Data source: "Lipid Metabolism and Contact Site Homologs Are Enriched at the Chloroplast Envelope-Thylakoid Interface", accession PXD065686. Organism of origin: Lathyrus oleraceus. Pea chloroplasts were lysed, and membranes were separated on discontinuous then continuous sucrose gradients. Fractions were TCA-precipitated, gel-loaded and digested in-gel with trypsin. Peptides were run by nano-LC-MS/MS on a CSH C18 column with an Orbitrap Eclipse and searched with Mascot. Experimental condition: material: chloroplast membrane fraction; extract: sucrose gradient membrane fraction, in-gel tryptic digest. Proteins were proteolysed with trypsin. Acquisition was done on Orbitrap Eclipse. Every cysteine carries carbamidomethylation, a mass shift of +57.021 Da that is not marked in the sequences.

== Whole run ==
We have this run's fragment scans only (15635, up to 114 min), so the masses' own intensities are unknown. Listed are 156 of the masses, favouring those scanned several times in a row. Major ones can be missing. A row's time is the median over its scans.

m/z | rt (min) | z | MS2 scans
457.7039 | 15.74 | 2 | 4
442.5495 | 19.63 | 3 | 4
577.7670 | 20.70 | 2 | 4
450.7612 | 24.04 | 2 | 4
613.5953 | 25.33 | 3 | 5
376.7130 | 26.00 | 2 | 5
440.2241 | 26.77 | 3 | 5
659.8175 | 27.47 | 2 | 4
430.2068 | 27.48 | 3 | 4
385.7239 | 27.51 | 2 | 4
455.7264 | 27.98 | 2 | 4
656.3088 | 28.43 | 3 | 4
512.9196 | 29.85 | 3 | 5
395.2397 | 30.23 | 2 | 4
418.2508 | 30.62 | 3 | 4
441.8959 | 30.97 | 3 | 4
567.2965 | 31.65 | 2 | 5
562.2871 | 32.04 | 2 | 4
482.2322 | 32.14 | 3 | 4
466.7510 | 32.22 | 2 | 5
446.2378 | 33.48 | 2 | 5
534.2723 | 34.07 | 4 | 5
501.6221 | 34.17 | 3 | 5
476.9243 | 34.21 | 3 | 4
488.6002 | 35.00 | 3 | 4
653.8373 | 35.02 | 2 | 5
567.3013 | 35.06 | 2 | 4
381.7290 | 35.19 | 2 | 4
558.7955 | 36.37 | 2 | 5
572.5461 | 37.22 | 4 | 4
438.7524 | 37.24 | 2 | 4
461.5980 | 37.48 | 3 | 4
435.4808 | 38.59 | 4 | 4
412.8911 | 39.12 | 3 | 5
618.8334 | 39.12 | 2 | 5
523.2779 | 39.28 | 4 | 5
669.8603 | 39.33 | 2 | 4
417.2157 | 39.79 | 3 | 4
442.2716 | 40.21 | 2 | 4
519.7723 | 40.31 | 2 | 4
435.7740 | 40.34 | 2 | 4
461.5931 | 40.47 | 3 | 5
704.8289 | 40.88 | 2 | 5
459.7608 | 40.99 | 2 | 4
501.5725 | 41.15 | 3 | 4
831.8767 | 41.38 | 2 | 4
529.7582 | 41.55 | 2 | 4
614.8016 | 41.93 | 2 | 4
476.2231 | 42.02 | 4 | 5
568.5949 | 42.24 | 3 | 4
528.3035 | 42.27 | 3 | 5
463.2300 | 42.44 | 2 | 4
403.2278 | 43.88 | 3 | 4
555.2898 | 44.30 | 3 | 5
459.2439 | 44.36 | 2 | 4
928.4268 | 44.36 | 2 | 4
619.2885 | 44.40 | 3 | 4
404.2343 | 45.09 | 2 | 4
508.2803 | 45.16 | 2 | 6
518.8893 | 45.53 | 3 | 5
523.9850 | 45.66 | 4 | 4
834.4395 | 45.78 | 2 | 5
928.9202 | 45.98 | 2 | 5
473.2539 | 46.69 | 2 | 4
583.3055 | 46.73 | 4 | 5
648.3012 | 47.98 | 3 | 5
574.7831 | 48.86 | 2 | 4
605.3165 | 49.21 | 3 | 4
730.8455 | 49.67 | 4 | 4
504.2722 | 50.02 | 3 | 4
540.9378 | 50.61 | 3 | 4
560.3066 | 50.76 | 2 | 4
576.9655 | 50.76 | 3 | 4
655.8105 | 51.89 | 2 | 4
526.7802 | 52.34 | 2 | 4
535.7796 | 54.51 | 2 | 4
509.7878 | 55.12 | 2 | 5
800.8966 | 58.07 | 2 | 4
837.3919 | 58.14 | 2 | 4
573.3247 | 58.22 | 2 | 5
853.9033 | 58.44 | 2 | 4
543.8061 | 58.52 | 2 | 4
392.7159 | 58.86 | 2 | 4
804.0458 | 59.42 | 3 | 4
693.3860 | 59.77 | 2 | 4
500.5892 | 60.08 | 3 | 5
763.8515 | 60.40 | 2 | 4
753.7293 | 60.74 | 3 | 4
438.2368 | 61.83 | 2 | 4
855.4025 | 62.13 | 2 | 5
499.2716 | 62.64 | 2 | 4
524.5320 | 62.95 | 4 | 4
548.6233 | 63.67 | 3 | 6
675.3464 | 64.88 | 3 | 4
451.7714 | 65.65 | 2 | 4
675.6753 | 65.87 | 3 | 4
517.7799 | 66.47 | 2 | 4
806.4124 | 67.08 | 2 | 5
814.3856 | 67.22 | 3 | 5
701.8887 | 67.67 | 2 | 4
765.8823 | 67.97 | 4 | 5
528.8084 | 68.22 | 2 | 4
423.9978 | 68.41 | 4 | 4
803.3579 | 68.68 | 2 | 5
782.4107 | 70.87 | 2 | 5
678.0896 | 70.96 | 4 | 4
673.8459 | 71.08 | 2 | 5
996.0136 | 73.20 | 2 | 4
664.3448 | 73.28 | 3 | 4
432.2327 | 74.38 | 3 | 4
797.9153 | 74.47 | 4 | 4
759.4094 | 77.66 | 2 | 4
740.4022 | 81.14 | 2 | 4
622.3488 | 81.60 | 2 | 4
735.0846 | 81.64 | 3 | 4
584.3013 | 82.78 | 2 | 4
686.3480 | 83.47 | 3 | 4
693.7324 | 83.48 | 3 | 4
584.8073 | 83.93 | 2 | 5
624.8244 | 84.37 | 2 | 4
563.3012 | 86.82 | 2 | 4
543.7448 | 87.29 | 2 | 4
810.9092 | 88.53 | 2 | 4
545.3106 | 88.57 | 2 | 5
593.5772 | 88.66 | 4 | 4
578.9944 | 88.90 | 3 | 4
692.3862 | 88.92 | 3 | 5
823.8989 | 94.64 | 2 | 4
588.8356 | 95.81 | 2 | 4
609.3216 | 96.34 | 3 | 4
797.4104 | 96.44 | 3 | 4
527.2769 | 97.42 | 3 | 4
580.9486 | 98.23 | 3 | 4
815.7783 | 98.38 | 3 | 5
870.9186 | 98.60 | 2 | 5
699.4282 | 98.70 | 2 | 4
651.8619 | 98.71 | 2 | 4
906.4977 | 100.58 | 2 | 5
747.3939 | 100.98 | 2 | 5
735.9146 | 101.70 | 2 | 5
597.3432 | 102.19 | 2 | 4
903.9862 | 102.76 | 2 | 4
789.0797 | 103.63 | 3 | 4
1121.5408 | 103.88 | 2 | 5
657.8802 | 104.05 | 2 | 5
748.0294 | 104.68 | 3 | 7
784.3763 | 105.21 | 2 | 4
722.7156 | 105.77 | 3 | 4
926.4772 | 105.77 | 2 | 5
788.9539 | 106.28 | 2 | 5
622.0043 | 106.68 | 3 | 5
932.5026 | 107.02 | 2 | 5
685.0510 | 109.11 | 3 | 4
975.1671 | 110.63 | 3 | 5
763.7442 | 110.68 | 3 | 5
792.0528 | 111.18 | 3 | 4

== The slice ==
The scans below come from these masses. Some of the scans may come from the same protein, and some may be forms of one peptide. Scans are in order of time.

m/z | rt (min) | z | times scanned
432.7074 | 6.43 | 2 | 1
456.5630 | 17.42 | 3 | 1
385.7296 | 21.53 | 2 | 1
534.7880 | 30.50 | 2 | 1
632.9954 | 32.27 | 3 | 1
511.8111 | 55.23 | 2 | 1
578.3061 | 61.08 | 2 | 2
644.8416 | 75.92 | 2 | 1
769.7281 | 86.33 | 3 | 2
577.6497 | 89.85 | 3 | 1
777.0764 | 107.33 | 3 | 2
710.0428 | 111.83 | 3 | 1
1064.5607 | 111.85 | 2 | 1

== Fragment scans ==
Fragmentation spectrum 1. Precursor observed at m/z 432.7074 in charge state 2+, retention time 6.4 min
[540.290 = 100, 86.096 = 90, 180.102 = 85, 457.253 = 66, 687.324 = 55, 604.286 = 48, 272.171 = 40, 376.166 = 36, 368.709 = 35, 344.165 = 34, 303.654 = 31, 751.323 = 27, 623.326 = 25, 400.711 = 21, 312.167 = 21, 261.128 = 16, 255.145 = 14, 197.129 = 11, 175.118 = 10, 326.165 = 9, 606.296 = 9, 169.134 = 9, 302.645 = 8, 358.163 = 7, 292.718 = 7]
Peak assignments: y1 +R (175.118); y2 +P (272.171); y4 +GQ (457.253); y5 +M(ox) (604.286); y5 2+ (302.645); y6 +M(ox) (751.323); y6 2+ (376.166); b2 +IM(ox) (261.128); y2-NH3 (255.145); y5-CH4SO (540.290); y6-CH4SO (687.324); y6-CH4SO 2+ (344.165); b2-CH4SO (197.129); precursor-CH4SO 2+ (400.711); immonium L/I (86.096)
Proposed sequence: IM(ox)M(ox)GQPR, near certain
Source protein: ATP-dependent Clp protease proteolytic subunit (KIW84_074315, A0A9D4VTQ9)

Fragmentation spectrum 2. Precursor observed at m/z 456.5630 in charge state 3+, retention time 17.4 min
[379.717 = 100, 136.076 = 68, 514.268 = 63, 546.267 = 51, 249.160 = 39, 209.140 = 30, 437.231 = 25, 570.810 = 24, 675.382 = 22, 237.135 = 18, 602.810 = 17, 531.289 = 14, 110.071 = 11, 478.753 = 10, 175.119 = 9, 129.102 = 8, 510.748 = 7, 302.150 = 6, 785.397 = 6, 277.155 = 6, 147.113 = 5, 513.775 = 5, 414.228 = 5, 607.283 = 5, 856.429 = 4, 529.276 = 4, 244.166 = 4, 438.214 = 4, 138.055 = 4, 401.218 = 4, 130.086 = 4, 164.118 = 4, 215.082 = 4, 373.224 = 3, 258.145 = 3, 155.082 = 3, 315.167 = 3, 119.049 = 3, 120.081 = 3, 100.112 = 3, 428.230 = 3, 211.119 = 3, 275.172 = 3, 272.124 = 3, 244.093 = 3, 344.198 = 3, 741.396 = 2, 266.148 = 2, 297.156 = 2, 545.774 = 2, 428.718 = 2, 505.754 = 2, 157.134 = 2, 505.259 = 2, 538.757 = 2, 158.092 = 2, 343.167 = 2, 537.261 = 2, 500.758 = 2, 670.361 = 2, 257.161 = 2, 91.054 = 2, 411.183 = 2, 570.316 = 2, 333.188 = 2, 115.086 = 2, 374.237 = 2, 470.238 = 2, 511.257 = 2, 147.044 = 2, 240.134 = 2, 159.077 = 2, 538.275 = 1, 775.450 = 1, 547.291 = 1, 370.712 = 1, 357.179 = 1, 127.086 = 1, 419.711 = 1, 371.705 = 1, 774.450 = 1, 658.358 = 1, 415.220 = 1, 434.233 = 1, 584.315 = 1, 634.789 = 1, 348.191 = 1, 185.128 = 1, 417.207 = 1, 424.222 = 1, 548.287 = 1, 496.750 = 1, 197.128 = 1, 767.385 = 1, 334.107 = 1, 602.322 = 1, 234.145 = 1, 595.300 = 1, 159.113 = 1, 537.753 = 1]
Peak assignments: y1 +R (175.119); y3 +AS (333.188); y4 +T (434.233); y5 +P (531.289); y5 2+ (266.148); y6 2+ +R (344.198); y7 2+ +A (379.717); y8 2+ +N(deam) (437.231); y9 2+ +M(ox) (510.748); y10 2+ +A (546.267); y11 2+ +L (602.810); b2 +YL (277.155); b3 +A (348.191); y1-NH3 (158.092); y4-NH3 (417.207); y6-NH3 (670.361); y7-NH3 (741.396); y7-H2O 2+ (370.712); y8-NH3 (856.429); y8-NH3 2+ (428.718); y9-CH4SO 2+ (478.753); y10-CH4SO 2+ (514.268); y10-H2O 2+ (537.261); y10-NH3 2+ (537.753); y11-CH4SO 2+ (570.810); a2 (249.160); int LA-CO (157.134); int AS (159.077); int LA (185.128); int AM(ox)N(deam) (334.107); int PTAS (357.179); immonium Y (136.076)
Proposed sequence: YLAM(ox)N(deam)ARPTASR, near certain
Source protein: Protein RETICULATA-RELATED 1, chloroplastic (KIW84_056920, A0A9D5ALS9)

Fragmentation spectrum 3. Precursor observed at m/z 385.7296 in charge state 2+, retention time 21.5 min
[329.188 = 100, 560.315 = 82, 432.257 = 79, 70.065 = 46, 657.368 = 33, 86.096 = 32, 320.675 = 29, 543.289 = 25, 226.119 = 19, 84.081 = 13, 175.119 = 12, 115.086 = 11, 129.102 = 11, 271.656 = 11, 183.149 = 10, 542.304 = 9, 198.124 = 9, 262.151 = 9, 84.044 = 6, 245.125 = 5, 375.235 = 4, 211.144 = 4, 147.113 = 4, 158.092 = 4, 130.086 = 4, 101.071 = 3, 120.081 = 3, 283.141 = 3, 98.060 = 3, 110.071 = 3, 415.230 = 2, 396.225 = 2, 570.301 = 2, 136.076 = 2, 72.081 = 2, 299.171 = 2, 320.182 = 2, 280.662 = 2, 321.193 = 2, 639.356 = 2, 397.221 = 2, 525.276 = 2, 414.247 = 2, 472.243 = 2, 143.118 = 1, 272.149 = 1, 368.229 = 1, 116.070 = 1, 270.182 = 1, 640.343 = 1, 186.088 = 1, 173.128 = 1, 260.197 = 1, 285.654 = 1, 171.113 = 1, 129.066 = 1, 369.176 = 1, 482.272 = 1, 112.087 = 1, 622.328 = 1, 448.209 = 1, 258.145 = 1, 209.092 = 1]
Peak assignments: y1 +R (175.119); y2 +S (262.151); y3 +L (375.235); y4 +G (432.257); y5 +Q (560.315); y5 2+ (280.662); y6 +P (657.368); y6 2+ (329.188); b2 +LP (211.144); b4 +QG (396.225); y1-NH3 (158.092); y2-NH3 (245.125); y4-H2O (414.247); y4-NH3 (415.230); y5-H2O (542.304); y5-NH3 (543.289); y5-H2O 2+ (271.656); y5-NH3 2+ (272.149); y6-H2O (639.356); y6-NH3 (640.343); y6-H2O 2+ (320.182); y6-NH3 2+ (320.675); b3-H2O (321.193); a2 (183.149); a4 (368.229); int GL-CO (143.118); int GL (171.113); int QG (186.088); int PQ-CO (198.124); int PQ (226.119); int GLS (258.145); int PQG (283.141); int QGL (299.171); immonium P (70.065); immonium Q-NH3 (84.044); immonium L/I (86.096); immonium Q (101.071); immonium R-NH3 (112.087)
Proposed sequence: LPQGLSR, near certain
Source protein: Protein RETICULATA-RELATED 1, chloroplastic (KIW84_056920, A0A9D5ALS9)

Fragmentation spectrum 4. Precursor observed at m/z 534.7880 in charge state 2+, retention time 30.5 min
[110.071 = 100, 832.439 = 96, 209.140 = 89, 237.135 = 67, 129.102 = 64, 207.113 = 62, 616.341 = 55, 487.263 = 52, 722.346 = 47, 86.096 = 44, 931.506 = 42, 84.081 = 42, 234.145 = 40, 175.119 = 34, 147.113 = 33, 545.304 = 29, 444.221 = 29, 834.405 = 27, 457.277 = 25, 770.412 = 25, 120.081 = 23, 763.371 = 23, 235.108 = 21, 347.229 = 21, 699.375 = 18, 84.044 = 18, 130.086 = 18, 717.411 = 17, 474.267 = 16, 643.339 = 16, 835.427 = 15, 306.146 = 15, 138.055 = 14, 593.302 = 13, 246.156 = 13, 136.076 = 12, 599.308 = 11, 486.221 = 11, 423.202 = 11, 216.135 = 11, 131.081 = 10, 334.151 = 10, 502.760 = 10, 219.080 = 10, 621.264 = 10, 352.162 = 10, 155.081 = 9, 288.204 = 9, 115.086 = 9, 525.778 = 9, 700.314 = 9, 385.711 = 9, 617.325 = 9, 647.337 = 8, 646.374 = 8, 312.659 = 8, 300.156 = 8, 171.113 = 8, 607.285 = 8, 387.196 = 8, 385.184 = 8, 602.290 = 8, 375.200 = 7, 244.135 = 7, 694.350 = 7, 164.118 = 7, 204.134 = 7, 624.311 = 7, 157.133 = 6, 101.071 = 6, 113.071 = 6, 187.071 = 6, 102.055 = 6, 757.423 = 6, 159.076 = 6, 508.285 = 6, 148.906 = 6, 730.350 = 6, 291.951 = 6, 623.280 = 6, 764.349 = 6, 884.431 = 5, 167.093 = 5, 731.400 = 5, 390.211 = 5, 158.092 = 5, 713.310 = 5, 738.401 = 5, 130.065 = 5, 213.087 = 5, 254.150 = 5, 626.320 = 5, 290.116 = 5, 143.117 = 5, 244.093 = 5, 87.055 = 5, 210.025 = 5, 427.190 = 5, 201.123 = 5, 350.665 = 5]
Peak assignments: y1 +K (147.113); y2 +S (234.145); y3 +L (347.229); y6 +LGE (646.374); y7 +A (717.411); y8 +D (832.439); y9 +V (931.506); b2 +HV (237.135); b3 +D (352.162); b4 +A (423.202); b6 +LG (593.302); b7 +E (722.346); b8 +L (835.427); y1-H2O (129.102); y1-NH3 (130.086); y2-H2O (216.135); b3-H2O (334.151); a2 (209.140); a7 (694.350); precursor-H2O 2+ (525.778); int LG-CO (143.117); int DA-CO (159.076); int LG (171.113); int DA (187.071); int LS (201.123); int DAL (300.156); immonium E-H2O (84.044); immonium K-NH3 (84.081); immonium L/I (86.096); immonium E (102.055); immonium H (110.071)
Proposed sequence: HVDALGELSK, near certain
Source protein: Uncharacterized protein (KIW84_066526, A0A9D5ABA5)

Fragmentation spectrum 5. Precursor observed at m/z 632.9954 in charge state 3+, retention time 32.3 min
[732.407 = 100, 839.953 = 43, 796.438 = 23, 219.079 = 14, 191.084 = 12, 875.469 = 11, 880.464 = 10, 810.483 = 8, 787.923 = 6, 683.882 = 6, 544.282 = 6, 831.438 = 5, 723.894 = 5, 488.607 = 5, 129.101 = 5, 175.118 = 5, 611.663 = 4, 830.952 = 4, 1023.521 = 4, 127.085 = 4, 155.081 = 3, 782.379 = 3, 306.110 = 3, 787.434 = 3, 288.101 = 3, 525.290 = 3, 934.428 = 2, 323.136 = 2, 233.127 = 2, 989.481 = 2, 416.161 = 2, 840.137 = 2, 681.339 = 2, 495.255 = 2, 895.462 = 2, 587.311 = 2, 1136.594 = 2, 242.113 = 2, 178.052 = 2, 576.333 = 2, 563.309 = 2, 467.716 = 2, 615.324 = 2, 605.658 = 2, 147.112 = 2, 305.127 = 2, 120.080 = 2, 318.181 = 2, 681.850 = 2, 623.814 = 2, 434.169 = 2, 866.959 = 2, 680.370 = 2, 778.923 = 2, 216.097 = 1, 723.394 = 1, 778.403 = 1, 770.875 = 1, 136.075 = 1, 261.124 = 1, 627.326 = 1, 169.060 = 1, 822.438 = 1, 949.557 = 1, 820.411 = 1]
Peak assignments: y1 +R (175.118); y7 (810.483); y10 2+ +NAR (576.333); y12 2+ +TN (683.882); y13 2+ +P (732.407); y14 2+ +Q (796.438); y15 2+ +S (839.953); y16 2+ +A (875.469); b2 +M(ox)A (219.079); b3 +S (306.110); b4 +Q (434.169); y8-NH3 (949.557); y13-H2O 2+ (723.394); y13-NH3 2+ (723.894); y14-H2O 2+ (787.434); y14-NH3 2+ (787.923); y15-H2O 2+ (830.952); y15-NH3 2+ (831.438); y16-NH3 2+ (866.959); b2-CH4SO (155.081); b3-CH4SO (242.113); b3-H2O (288.101); b4-H2O (416.161); a2 (191.084); precursor-CH4SO 3+ (611.663); precursor-NH3 3+ (627.326); int SQ (216.097)
Proposed sequence: M(ox)ASQPTNNARPPTVQIR, near certain
Source protein: Ras- protein RABD2a (KIW84_033282, A0A9D4XW79)

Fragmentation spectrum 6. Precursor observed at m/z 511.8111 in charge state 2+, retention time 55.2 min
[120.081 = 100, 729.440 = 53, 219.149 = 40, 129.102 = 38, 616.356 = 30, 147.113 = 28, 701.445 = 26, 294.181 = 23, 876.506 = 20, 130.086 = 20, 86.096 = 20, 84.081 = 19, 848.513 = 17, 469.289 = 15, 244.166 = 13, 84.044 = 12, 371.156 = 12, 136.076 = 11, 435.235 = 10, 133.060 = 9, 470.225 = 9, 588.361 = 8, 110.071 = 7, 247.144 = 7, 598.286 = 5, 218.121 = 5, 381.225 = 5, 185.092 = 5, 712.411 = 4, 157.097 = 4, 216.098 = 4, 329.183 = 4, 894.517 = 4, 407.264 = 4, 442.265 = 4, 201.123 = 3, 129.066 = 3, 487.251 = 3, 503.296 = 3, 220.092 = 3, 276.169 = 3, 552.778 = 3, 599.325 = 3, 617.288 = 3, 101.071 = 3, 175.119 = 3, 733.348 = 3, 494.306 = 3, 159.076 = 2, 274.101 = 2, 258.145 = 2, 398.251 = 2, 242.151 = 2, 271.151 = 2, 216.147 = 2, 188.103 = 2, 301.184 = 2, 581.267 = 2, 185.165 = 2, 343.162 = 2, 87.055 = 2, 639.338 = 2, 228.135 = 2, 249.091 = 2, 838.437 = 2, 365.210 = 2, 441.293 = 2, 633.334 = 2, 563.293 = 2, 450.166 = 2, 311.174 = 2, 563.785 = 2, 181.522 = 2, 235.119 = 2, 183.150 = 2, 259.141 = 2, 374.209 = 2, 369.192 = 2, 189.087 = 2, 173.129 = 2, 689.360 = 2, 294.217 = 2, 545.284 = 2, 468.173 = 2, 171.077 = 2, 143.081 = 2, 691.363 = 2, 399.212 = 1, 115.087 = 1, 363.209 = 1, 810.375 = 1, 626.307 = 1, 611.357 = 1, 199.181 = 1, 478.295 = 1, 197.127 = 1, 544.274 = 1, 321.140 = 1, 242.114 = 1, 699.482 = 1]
Peak assignments: y1 +K (147.113); y2 +F (294.181); y3 +L (407.264); b3 +RIQ (398.251); b4 +A (469.289); b5 +F (616.356); b6 +L (729.440); b7 +F (876.506); y1-H2O (129.102); y1-NH3 (130.086); y2-H2O (276.169); b3-NH3 (381.225); b5-NH3 (599.325); b6-NH3 (712.411); a4 (441.293); a5 (588.361); a6 (701.445); a7 (848.513); precursor-NH3 2+ (503.296); int IQ (242.151); immonium Q-NH3 (84.044); immonium K-NH3 (84.081); immonium L/I (86.096); immonium Q (101.071); immonium F (120.081)
Proposed sequence: RIQAFLFK, near certain
Source protein: Protein RETICULATA-RELATED 1, chloroplastic (KIW84_056920, A0A9D5ALS9)

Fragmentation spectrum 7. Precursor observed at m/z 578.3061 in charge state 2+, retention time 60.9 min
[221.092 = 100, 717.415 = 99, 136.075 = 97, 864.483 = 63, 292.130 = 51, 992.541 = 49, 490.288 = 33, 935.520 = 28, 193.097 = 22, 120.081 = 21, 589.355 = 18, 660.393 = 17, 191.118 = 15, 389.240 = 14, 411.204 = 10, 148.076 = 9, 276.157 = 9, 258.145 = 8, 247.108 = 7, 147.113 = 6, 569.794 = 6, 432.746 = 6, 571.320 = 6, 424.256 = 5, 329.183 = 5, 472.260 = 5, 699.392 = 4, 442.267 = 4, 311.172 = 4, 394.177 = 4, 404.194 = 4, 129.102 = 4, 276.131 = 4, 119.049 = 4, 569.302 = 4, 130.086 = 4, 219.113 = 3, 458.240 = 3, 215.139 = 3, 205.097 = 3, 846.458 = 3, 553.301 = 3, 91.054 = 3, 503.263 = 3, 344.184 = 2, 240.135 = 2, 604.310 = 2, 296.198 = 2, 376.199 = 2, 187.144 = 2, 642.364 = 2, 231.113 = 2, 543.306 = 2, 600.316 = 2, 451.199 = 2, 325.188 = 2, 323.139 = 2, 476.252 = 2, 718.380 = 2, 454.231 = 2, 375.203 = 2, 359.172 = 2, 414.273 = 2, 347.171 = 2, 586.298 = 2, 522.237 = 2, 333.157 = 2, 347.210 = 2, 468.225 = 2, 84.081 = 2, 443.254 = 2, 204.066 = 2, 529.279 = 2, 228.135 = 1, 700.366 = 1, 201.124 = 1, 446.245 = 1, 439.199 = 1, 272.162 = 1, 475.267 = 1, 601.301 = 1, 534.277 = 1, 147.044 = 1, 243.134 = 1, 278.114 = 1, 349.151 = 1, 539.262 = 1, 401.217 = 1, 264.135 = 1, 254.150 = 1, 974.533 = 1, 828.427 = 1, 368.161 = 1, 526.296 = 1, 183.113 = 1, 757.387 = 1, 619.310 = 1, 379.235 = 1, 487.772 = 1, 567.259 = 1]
Peak assignments: y1 +K (147.113); y2 +E (276.157); y3 +L (389.240); y4 +T (490.288); y5 +V (589.355); y6 +A (660.393); y7 +G (717.415); y8 +F (864.483); y8 2+ (432.746); y9 +A (935.520); y10 +G (992.541); b2 +YG (221.092); b3 +A (292.130); b4 +F (439.199); b6 +GA (567.259); y1-H2O (129.102); y1-NH3 (130.086); y2-H2O (258.145); y10-H2O (974.533); y10-H2O 2+ (487.772); a2 (193.097); a3 (264.135); a4 (411.204); a6 (539.262); precursor-H2O 2+ (569.302); precursor-NH3 2+ (569.794); int VT-H2O (183.113); int TL-CO (187.144); int AF-CO (191.118); int VT (201.124); int FG (205.097); int TL (215.139); int AF (219.113); int GAV (228.135); int LE (243.134); int AVT-H2O (254.150); int AVT (272.162); int GAVT (329.183); int GAFG (333.157); int TLE (344.184); int AFGA (347.171); int FGAV (375.203); int VTLE (443.254); immonium K-NH3 (84.081); immonium F (120.081); immonium Y (136.075)
Proposed sequence: YGAFGAVTLEK, near certain
Source protein: Protein RETICULATA-RELATED 1, chloroplastic (KIW84_056920, A0A9D5ALS9)

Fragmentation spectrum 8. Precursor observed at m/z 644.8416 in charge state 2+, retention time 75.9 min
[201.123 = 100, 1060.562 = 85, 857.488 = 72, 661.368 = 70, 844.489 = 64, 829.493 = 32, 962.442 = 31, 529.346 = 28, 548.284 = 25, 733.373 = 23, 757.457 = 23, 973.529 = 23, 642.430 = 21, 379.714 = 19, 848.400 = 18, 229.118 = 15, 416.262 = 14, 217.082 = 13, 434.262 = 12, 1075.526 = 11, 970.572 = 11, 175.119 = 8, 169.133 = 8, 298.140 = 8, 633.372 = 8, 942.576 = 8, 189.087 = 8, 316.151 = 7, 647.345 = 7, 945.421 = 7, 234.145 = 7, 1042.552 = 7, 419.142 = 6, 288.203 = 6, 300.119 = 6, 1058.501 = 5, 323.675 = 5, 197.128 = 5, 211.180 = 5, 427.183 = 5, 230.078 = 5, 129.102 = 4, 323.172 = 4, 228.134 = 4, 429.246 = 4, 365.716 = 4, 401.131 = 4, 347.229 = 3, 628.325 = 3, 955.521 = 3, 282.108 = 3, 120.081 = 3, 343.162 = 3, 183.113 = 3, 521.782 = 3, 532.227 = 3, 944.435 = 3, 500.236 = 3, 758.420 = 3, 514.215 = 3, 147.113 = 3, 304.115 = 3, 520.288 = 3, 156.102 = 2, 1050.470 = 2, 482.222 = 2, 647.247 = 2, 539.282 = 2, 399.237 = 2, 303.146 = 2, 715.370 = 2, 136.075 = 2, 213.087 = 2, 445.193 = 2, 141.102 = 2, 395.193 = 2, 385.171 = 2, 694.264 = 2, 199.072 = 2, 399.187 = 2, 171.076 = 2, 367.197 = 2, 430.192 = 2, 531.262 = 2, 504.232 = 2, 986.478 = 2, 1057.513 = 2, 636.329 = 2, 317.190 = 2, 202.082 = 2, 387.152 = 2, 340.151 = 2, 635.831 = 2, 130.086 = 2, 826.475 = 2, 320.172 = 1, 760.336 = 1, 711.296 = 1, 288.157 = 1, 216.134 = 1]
Peak assignments: y1 +R (175.119); y2 +L (288.203); y3 +Q (416.262); y4 +I (529.346); y5 +I (642.430); y6 +D (757.457); y7 +S (844.489); y8 +E (973.529); y9 +S (1060.562); b2 +DI (229.118); b3 +S (316.151); b4 +E (445.193); b5 +S (532.227); b6 +D (647.247); b7 +I (760.336); y3-NH3 (399.237); y7-H2O (826.475); y8-H2O (955.521); y9-H2O (1042.552); y9-H2O 2+ (521.782); b3-H2O (298.140); b4-H2O (427.183); b5-H2O (514.215); a2 (201.123); a3 (288.157); a5 (504.232); precursor-H2O 2+ (635.831); precursor-NH3 2+ (636.329); int SE-CO (189.087); int SE-H2O (199.072); int SE (217.082); int SES (304.115); int SESD (419.142)
Proposed sequence: DISESDIIQLR, near certain
Source protein: Uncharacterized protein (KIW84_066526, A0A9D5ABA5)
Apparently also in the isolation window: YRVEIPVINDSPDSLSK/3 at m/z 644.67, with y1 (147.113); y2 (234.145); b2 (320.172); y3 (347.229); y4 (434.262); b4 (548.284); b5 (661.368); y7 (733.373); b6 (758.420); y8 (848.400); b7 (857.488); y9 (962.442); b8 (970.572); y10 (1075.526)

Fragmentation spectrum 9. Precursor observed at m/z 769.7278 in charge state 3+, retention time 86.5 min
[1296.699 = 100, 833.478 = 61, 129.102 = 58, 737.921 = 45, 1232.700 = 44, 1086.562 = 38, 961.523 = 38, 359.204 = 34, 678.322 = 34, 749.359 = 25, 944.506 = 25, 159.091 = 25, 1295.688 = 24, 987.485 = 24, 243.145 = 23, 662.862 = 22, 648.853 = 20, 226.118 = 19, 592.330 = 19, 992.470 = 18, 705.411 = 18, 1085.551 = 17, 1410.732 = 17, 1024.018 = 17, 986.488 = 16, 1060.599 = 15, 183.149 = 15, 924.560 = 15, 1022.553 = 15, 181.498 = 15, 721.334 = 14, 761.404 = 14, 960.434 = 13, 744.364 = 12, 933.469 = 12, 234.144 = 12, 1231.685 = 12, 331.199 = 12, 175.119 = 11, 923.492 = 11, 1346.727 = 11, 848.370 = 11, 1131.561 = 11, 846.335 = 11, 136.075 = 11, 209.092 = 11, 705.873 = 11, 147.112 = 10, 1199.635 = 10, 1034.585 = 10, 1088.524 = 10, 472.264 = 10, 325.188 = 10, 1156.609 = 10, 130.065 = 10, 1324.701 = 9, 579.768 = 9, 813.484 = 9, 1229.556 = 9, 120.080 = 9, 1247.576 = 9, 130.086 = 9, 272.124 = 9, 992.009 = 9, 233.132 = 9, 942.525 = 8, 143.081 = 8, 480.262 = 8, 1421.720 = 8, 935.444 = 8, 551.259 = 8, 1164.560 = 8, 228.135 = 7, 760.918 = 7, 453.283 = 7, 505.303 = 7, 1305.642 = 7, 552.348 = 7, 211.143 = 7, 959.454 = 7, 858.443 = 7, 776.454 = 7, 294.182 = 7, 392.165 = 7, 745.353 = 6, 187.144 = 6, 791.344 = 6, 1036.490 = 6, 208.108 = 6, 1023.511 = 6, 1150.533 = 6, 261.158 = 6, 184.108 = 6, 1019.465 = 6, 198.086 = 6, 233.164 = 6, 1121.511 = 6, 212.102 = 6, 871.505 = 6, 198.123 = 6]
Peak assignments: y1 +K (147.112); y5 (505.303); y6 +S (592.330); y7 +L (705.411); y8 +A (776.454); y9 +G (833.478); y10 +Q (961.523); y11 +V (1060.599); y15 (1346.727); b2 +AA (143.081); b3 +E (272.124); b7 (791.344); b8 +G (848.370); b13 (1247.576); y1-H2O (129.102); y1-NH3 (130.086); y10-NH3 (944.506); y10-H2O 2+ (472.264); b13-H2O (1229.556)
Proposed sequence: AAELCM(ox)VGLGTGAVQGALSSSLAK, near certain
Source protein: Protein RETICULATA-RELATED 1, chloroplastic (KIW84_056920, A0A9D5ALS9)

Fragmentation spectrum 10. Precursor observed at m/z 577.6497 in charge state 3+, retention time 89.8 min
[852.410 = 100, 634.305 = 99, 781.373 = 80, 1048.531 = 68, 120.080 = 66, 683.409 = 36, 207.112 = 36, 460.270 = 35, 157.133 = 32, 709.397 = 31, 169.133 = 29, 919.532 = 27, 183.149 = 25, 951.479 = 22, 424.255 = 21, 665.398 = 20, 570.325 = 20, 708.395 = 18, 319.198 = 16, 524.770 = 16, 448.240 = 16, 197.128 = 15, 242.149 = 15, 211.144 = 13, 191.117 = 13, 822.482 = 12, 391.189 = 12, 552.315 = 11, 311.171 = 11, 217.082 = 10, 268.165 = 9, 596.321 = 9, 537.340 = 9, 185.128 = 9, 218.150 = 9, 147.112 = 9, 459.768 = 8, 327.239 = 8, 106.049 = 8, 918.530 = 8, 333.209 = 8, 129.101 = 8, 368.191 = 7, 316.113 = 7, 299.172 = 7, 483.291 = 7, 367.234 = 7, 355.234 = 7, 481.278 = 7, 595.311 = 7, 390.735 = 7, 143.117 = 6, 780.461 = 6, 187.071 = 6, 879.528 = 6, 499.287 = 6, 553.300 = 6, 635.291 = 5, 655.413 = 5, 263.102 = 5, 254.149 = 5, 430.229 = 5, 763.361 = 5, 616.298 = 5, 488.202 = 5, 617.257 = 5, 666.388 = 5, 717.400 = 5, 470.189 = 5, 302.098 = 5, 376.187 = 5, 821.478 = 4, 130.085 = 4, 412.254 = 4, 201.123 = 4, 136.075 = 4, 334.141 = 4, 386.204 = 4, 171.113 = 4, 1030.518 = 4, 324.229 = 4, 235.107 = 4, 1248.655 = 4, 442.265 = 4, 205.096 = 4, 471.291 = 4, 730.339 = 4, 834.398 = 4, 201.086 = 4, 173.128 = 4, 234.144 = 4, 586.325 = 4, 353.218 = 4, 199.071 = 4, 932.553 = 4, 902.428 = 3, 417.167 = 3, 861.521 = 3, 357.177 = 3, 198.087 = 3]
Peak assignments: y1 +K (147.112); y2 +A (218.150); y3 +T (319.198); y4 +E (448.240); y6 +GE (634.305); y7 +F (781.373); y7 2+ (391.189); y8 +A (852.410); y9 +V (951.479); y10 +P (1048.531); y10 2+ (524.770); y12 +SL (1248.655); b2 +AL (185.128); b3 +G (242.149); b4 +L (355.234); b5 +Q (483.291); b6 +S (570.325); b7 +L (683.409); b8 +P (780.461); b9 +V (879.528); y1-H2O (129.101); y1-NH3 (130.085); y2-NH3 (201.123); y4-H2O (430.229); y6-H2O (616.298); y7-H2O (763.361); y8-H2O (834.398); y10-H2O (1030.518); b6-H2O (552.315); b6-NH3 (553.300); b7-H2O (665.398); b7-NH3 (666.388); b9-H2O (861.521); b10-H2O (932.553); a2 (157.133); a4 (327.239); a7 (655.413); int LG-CO (143.117); int PV-CO (169.133); int LG (171.113); int LP-CO (183.149); int GE (187.071); int PV (197.128); int FG (205.096); int LP (211.144); int PVA (268.165); int GLQ (299.172); int GEE (316.113); int FGE (334.141); int GLQS (386.204); int LGLQ (412.254); int LQSL (442.265); immonium F (120.080)
Proposed sequence: ALGLQSLPVAFGEETAK, near certain
Source protein: Chlorophyll synthase, chloroplastic (KIW84_034137, A0A9D5B443)

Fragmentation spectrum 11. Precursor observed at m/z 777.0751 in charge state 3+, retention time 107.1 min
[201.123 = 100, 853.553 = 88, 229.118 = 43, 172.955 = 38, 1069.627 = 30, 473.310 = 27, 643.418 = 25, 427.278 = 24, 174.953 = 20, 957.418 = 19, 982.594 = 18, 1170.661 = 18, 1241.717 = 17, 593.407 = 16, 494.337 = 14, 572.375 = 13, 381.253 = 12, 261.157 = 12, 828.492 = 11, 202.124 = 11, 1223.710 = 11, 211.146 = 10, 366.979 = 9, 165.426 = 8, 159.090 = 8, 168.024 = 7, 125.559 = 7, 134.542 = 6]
Peak assignments: y2 +NK (261.157); y4 +LV (473.310); y5 +V (572.375); y6 +A (643.418); y8 +PL (853.553); y8 2+ (427.278); y9 +E (982.594); y10 +S (1069.627); y11 +T (1170.661); y12 +A (1241.717); b2 +DI (229.118); y12-H2O (1223.710); b10-H2O (957.418); a2 (201.123); int PL (211.146); int PLAV (381.253); int PLAVL (494.337); int PLAVLV (593.407)
Proposed sequence: DILDTDGSSALATSEPLAVLVNK, very likely
Source protein: C-terminal processing peptidase (KIW84_063777, A0A9D4WAY5)

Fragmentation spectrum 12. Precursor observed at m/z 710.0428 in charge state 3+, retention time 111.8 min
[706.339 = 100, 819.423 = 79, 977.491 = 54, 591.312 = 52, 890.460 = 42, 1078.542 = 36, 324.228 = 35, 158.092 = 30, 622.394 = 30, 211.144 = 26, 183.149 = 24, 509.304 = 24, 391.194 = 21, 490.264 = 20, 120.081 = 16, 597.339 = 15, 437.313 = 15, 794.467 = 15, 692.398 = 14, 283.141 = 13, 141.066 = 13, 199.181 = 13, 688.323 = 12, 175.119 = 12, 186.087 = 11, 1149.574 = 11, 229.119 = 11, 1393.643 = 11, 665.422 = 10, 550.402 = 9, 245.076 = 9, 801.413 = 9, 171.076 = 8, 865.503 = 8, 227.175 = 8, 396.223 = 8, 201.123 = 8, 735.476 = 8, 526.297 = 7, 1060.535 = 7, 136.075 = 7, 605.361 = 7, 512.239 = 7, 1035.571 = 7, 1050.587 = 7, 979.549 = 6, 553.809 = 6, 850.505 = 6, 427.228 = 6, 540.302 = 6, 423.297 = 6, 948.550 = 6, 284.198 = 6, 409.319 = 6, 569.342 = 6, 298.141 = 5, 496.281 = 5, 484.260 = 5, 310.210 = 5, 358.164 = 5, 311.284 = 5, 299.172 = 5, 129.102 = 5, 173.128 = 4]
Peak assignments: y1 +R (175.119); y3 +SE (391.194); y4 +V (490.264); y5 +T (591.312); y6 +D (706.339); y7 +L (819.423); y8 +A (890.460); y9 +S (977.491); y10 +T (1078.542); y11 +A (1149.574); y13 +DE (1393.643); b2 +NA (186.087); b3 +P (283.141); b4 +I (396.223); b5 +L (509.304); b6 +I (622.394); b7 +L (735.476); b8 +D (850.505); b9 +E (979.549); b10 +A (1050.587); y6-H2O (688.323); y7-H2O (801.413); y10-H2O (1060.535); b6-NH3 (605.361); a2 (158.092); int TV-CO (173.128); int PI-CO (183.149); int IL-CO (199.181); int TV (201.123); int PI (211.144); int IL (227.175); int LD (229.119); int DE (245.076); int PIL (324.228); int LDE (358.164); int PILI (437.313); int PILILD (665.422)
Proposed sequence: NAPILILDEATSALDTVSER, near certain
Source protein: ABC transporter B member 28 (KIW84_013051, A0A9D5GX69)

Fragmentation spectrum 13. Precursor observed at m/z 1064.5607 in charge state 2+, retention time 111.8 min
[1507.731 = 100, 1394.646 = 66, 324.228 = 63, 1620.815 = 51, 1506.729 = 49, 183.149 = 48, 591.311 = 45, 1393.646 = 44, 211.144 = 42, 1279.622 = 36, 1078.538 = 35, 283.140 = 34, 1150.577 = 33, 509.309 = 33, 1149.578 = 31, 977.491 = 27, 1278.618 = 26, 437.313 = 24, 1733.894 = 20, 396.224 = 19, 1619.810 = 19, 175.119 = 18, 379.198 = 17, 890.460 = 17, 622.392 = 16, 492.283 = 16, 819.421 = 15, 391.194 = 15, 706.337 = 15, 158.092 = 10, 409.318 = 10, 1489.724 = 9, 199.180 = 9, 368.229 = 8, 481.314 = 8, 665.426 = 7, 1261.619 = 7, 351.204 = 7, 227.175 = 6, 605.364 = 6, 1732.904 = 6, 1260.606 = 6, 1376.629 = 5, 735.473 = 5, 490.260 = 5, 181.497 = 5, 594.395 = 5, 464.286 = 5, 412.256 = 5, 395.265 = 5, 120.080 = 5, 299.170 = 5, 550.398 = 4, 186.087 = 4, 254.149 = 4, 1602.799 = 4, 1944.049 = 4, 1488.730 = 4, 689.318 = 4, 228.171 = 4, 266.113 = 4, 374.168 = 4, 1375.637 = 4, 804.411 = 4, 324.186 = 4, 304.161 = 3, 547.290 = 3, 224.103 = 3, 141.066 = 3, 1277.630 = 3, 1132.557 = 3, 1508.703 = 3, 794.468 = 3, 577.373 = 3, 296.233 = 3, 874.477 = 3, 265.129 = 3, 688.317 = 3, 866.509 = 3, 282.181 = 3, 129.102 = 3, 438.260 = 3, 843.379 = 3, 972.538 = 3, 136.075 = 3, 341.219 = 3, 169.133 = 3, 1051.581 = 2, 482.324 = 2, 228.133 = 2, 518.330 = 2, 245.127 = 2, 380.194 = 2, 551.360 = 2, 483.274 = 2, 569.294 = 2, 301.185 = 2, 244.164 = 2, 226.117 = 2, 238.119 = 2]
Same neutral mass as scan 12, at another charge and at about the same time. The peaks in common include that scan's y5, y6, y7, y8, y9, y10, y11 and y13.
Peak assignments: y1 +R (175.119); y2 +E (304.161); y3 +S (391.194); y4 +V (490.260); y5 +T (591.311); y6 +D (706.337); y7 +L (819.421); y8 +A (890.460); y9 +S (977.491); y10 +T (1078.538); y11 +A (1149.578); y12 +E (1278.618); y13 +D (1393.646); y14 +L (1506.729); y15 +I (1619.810); y16 +L (1732.904); b2 +NA (186.087); b3 +P (283.140); b4 +I (396.224); b5 +L (509.309); b6 +I (622.392); b7 +L (735.473); y3-NH3 (374.168); y11-NH3 (1132.557); y12-H2O (1260.606); y13-H2O (1375.637); y13-NH3 (1376.629); y14-H2O (1488.730); y15-NH3 (1602.799); b3-H2O (265.129); b3-NH3 (266.113); b4-NH3 (379.198); b5-NH3 (492.283); b6-NH3 (605.364); a2 (158.092); a4 (368.229); a5 (481.314); a6 (594.395); int PI-CO (183.149); int IL-CO (199.180); int PI (211.144); int IL (227.175); int API (282.181); int PIL (324.228); int APIL (395.265); int PILI (437.313); int PILIL (550.398); int PILILD (665.426); y11 M+1 (1150.577); y12-H2O M+1 (1261.619); y12 M+1 (1279.622); y13 M+1 (1394.646)
Proposed sequence: NAPILILDEATSALDTVSER, near certain
Source protein: ABC transporter B member 28 (KIW84_013051, A0A9D5GX69)

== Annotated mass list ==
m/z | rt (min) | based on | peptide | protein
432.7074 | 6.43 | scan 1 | IM(ox)M(ox)GQPR | ATP-dependent Clp protease proteolytic subunit (A0A9D4VTQ9)
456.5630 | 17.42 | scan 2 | YLAM(ox)N(deam)ARPTASR | Protein RETICULATA-RELATED 1, chloroplastic (A0A9D5ALS9)
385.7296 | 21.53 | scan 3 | LPQGLSR | Protein RETICULATA-RELATED 1, chloroplastic (A0A9D5ALS9)
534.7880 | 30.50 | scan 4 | HVDALGELSK | Uncharacterized protein (A0A9D5ABA5)
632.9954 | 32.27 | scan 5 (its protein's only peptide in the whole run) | M(ox)ASQPTNNARPPTVQIR | Ras- protein RABD2a (A0A9D4XW79) (rests on one peptide)
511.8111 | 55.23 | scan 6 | RIQAFLFK | Protein RETICULATA-RELATED 1, chloroplastic (A0A9D5ALS9)
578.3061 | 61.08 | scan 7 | YGAFGAVTLEK | Protein RETICULATA-RELATED 1, chloroplastic (A0A9D5ALS9)
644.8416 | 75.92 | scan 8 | DISESDIIQLR | Uncharacterized protein (A0A9D5ABA5)
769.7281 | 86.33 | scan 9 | AAELCM(ox)VGLGTGAVQGALSSSLAK | Protein RETICULATA-RELATED 1, chloroplastic (A0A9D5ALS9)
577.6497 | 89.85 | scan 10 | ALGLQSLPVAFGEETAK | Chlorophyll synthase, chloroplastic (A0A9D5B443)
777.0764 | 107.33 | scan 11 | DILDTDGSSALATSEPLAVLVNK | C-terminal processing peptidase (A0A9D4WAY5)
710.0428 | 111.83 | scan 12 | NAPILILDEATSALDTVSER | ABC transporter B member 28 (A0A9D5GX69)
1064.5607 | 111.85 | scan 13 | NAPILILDEATSALDTVSER | ABC transporter B member 28 (A0A9D5GX69)

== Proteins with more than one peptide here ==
- Scans 2, 3, 6, 7 and 9: 5 peptides of Protein RETICULATA-RELATED 1, chloroplastic (KIW84_056920, A0A9D5ALS9). These scans cover residues 90-100, 213-224, 230-236 and 340-371 of its 526 residues.
- Scans 4 and 8: 2 peptides of Uncharacterized protein (KIW84_066526, A0A9D5ABA5). These scans cover residues 240-250 and 346-355 of its 426 residues.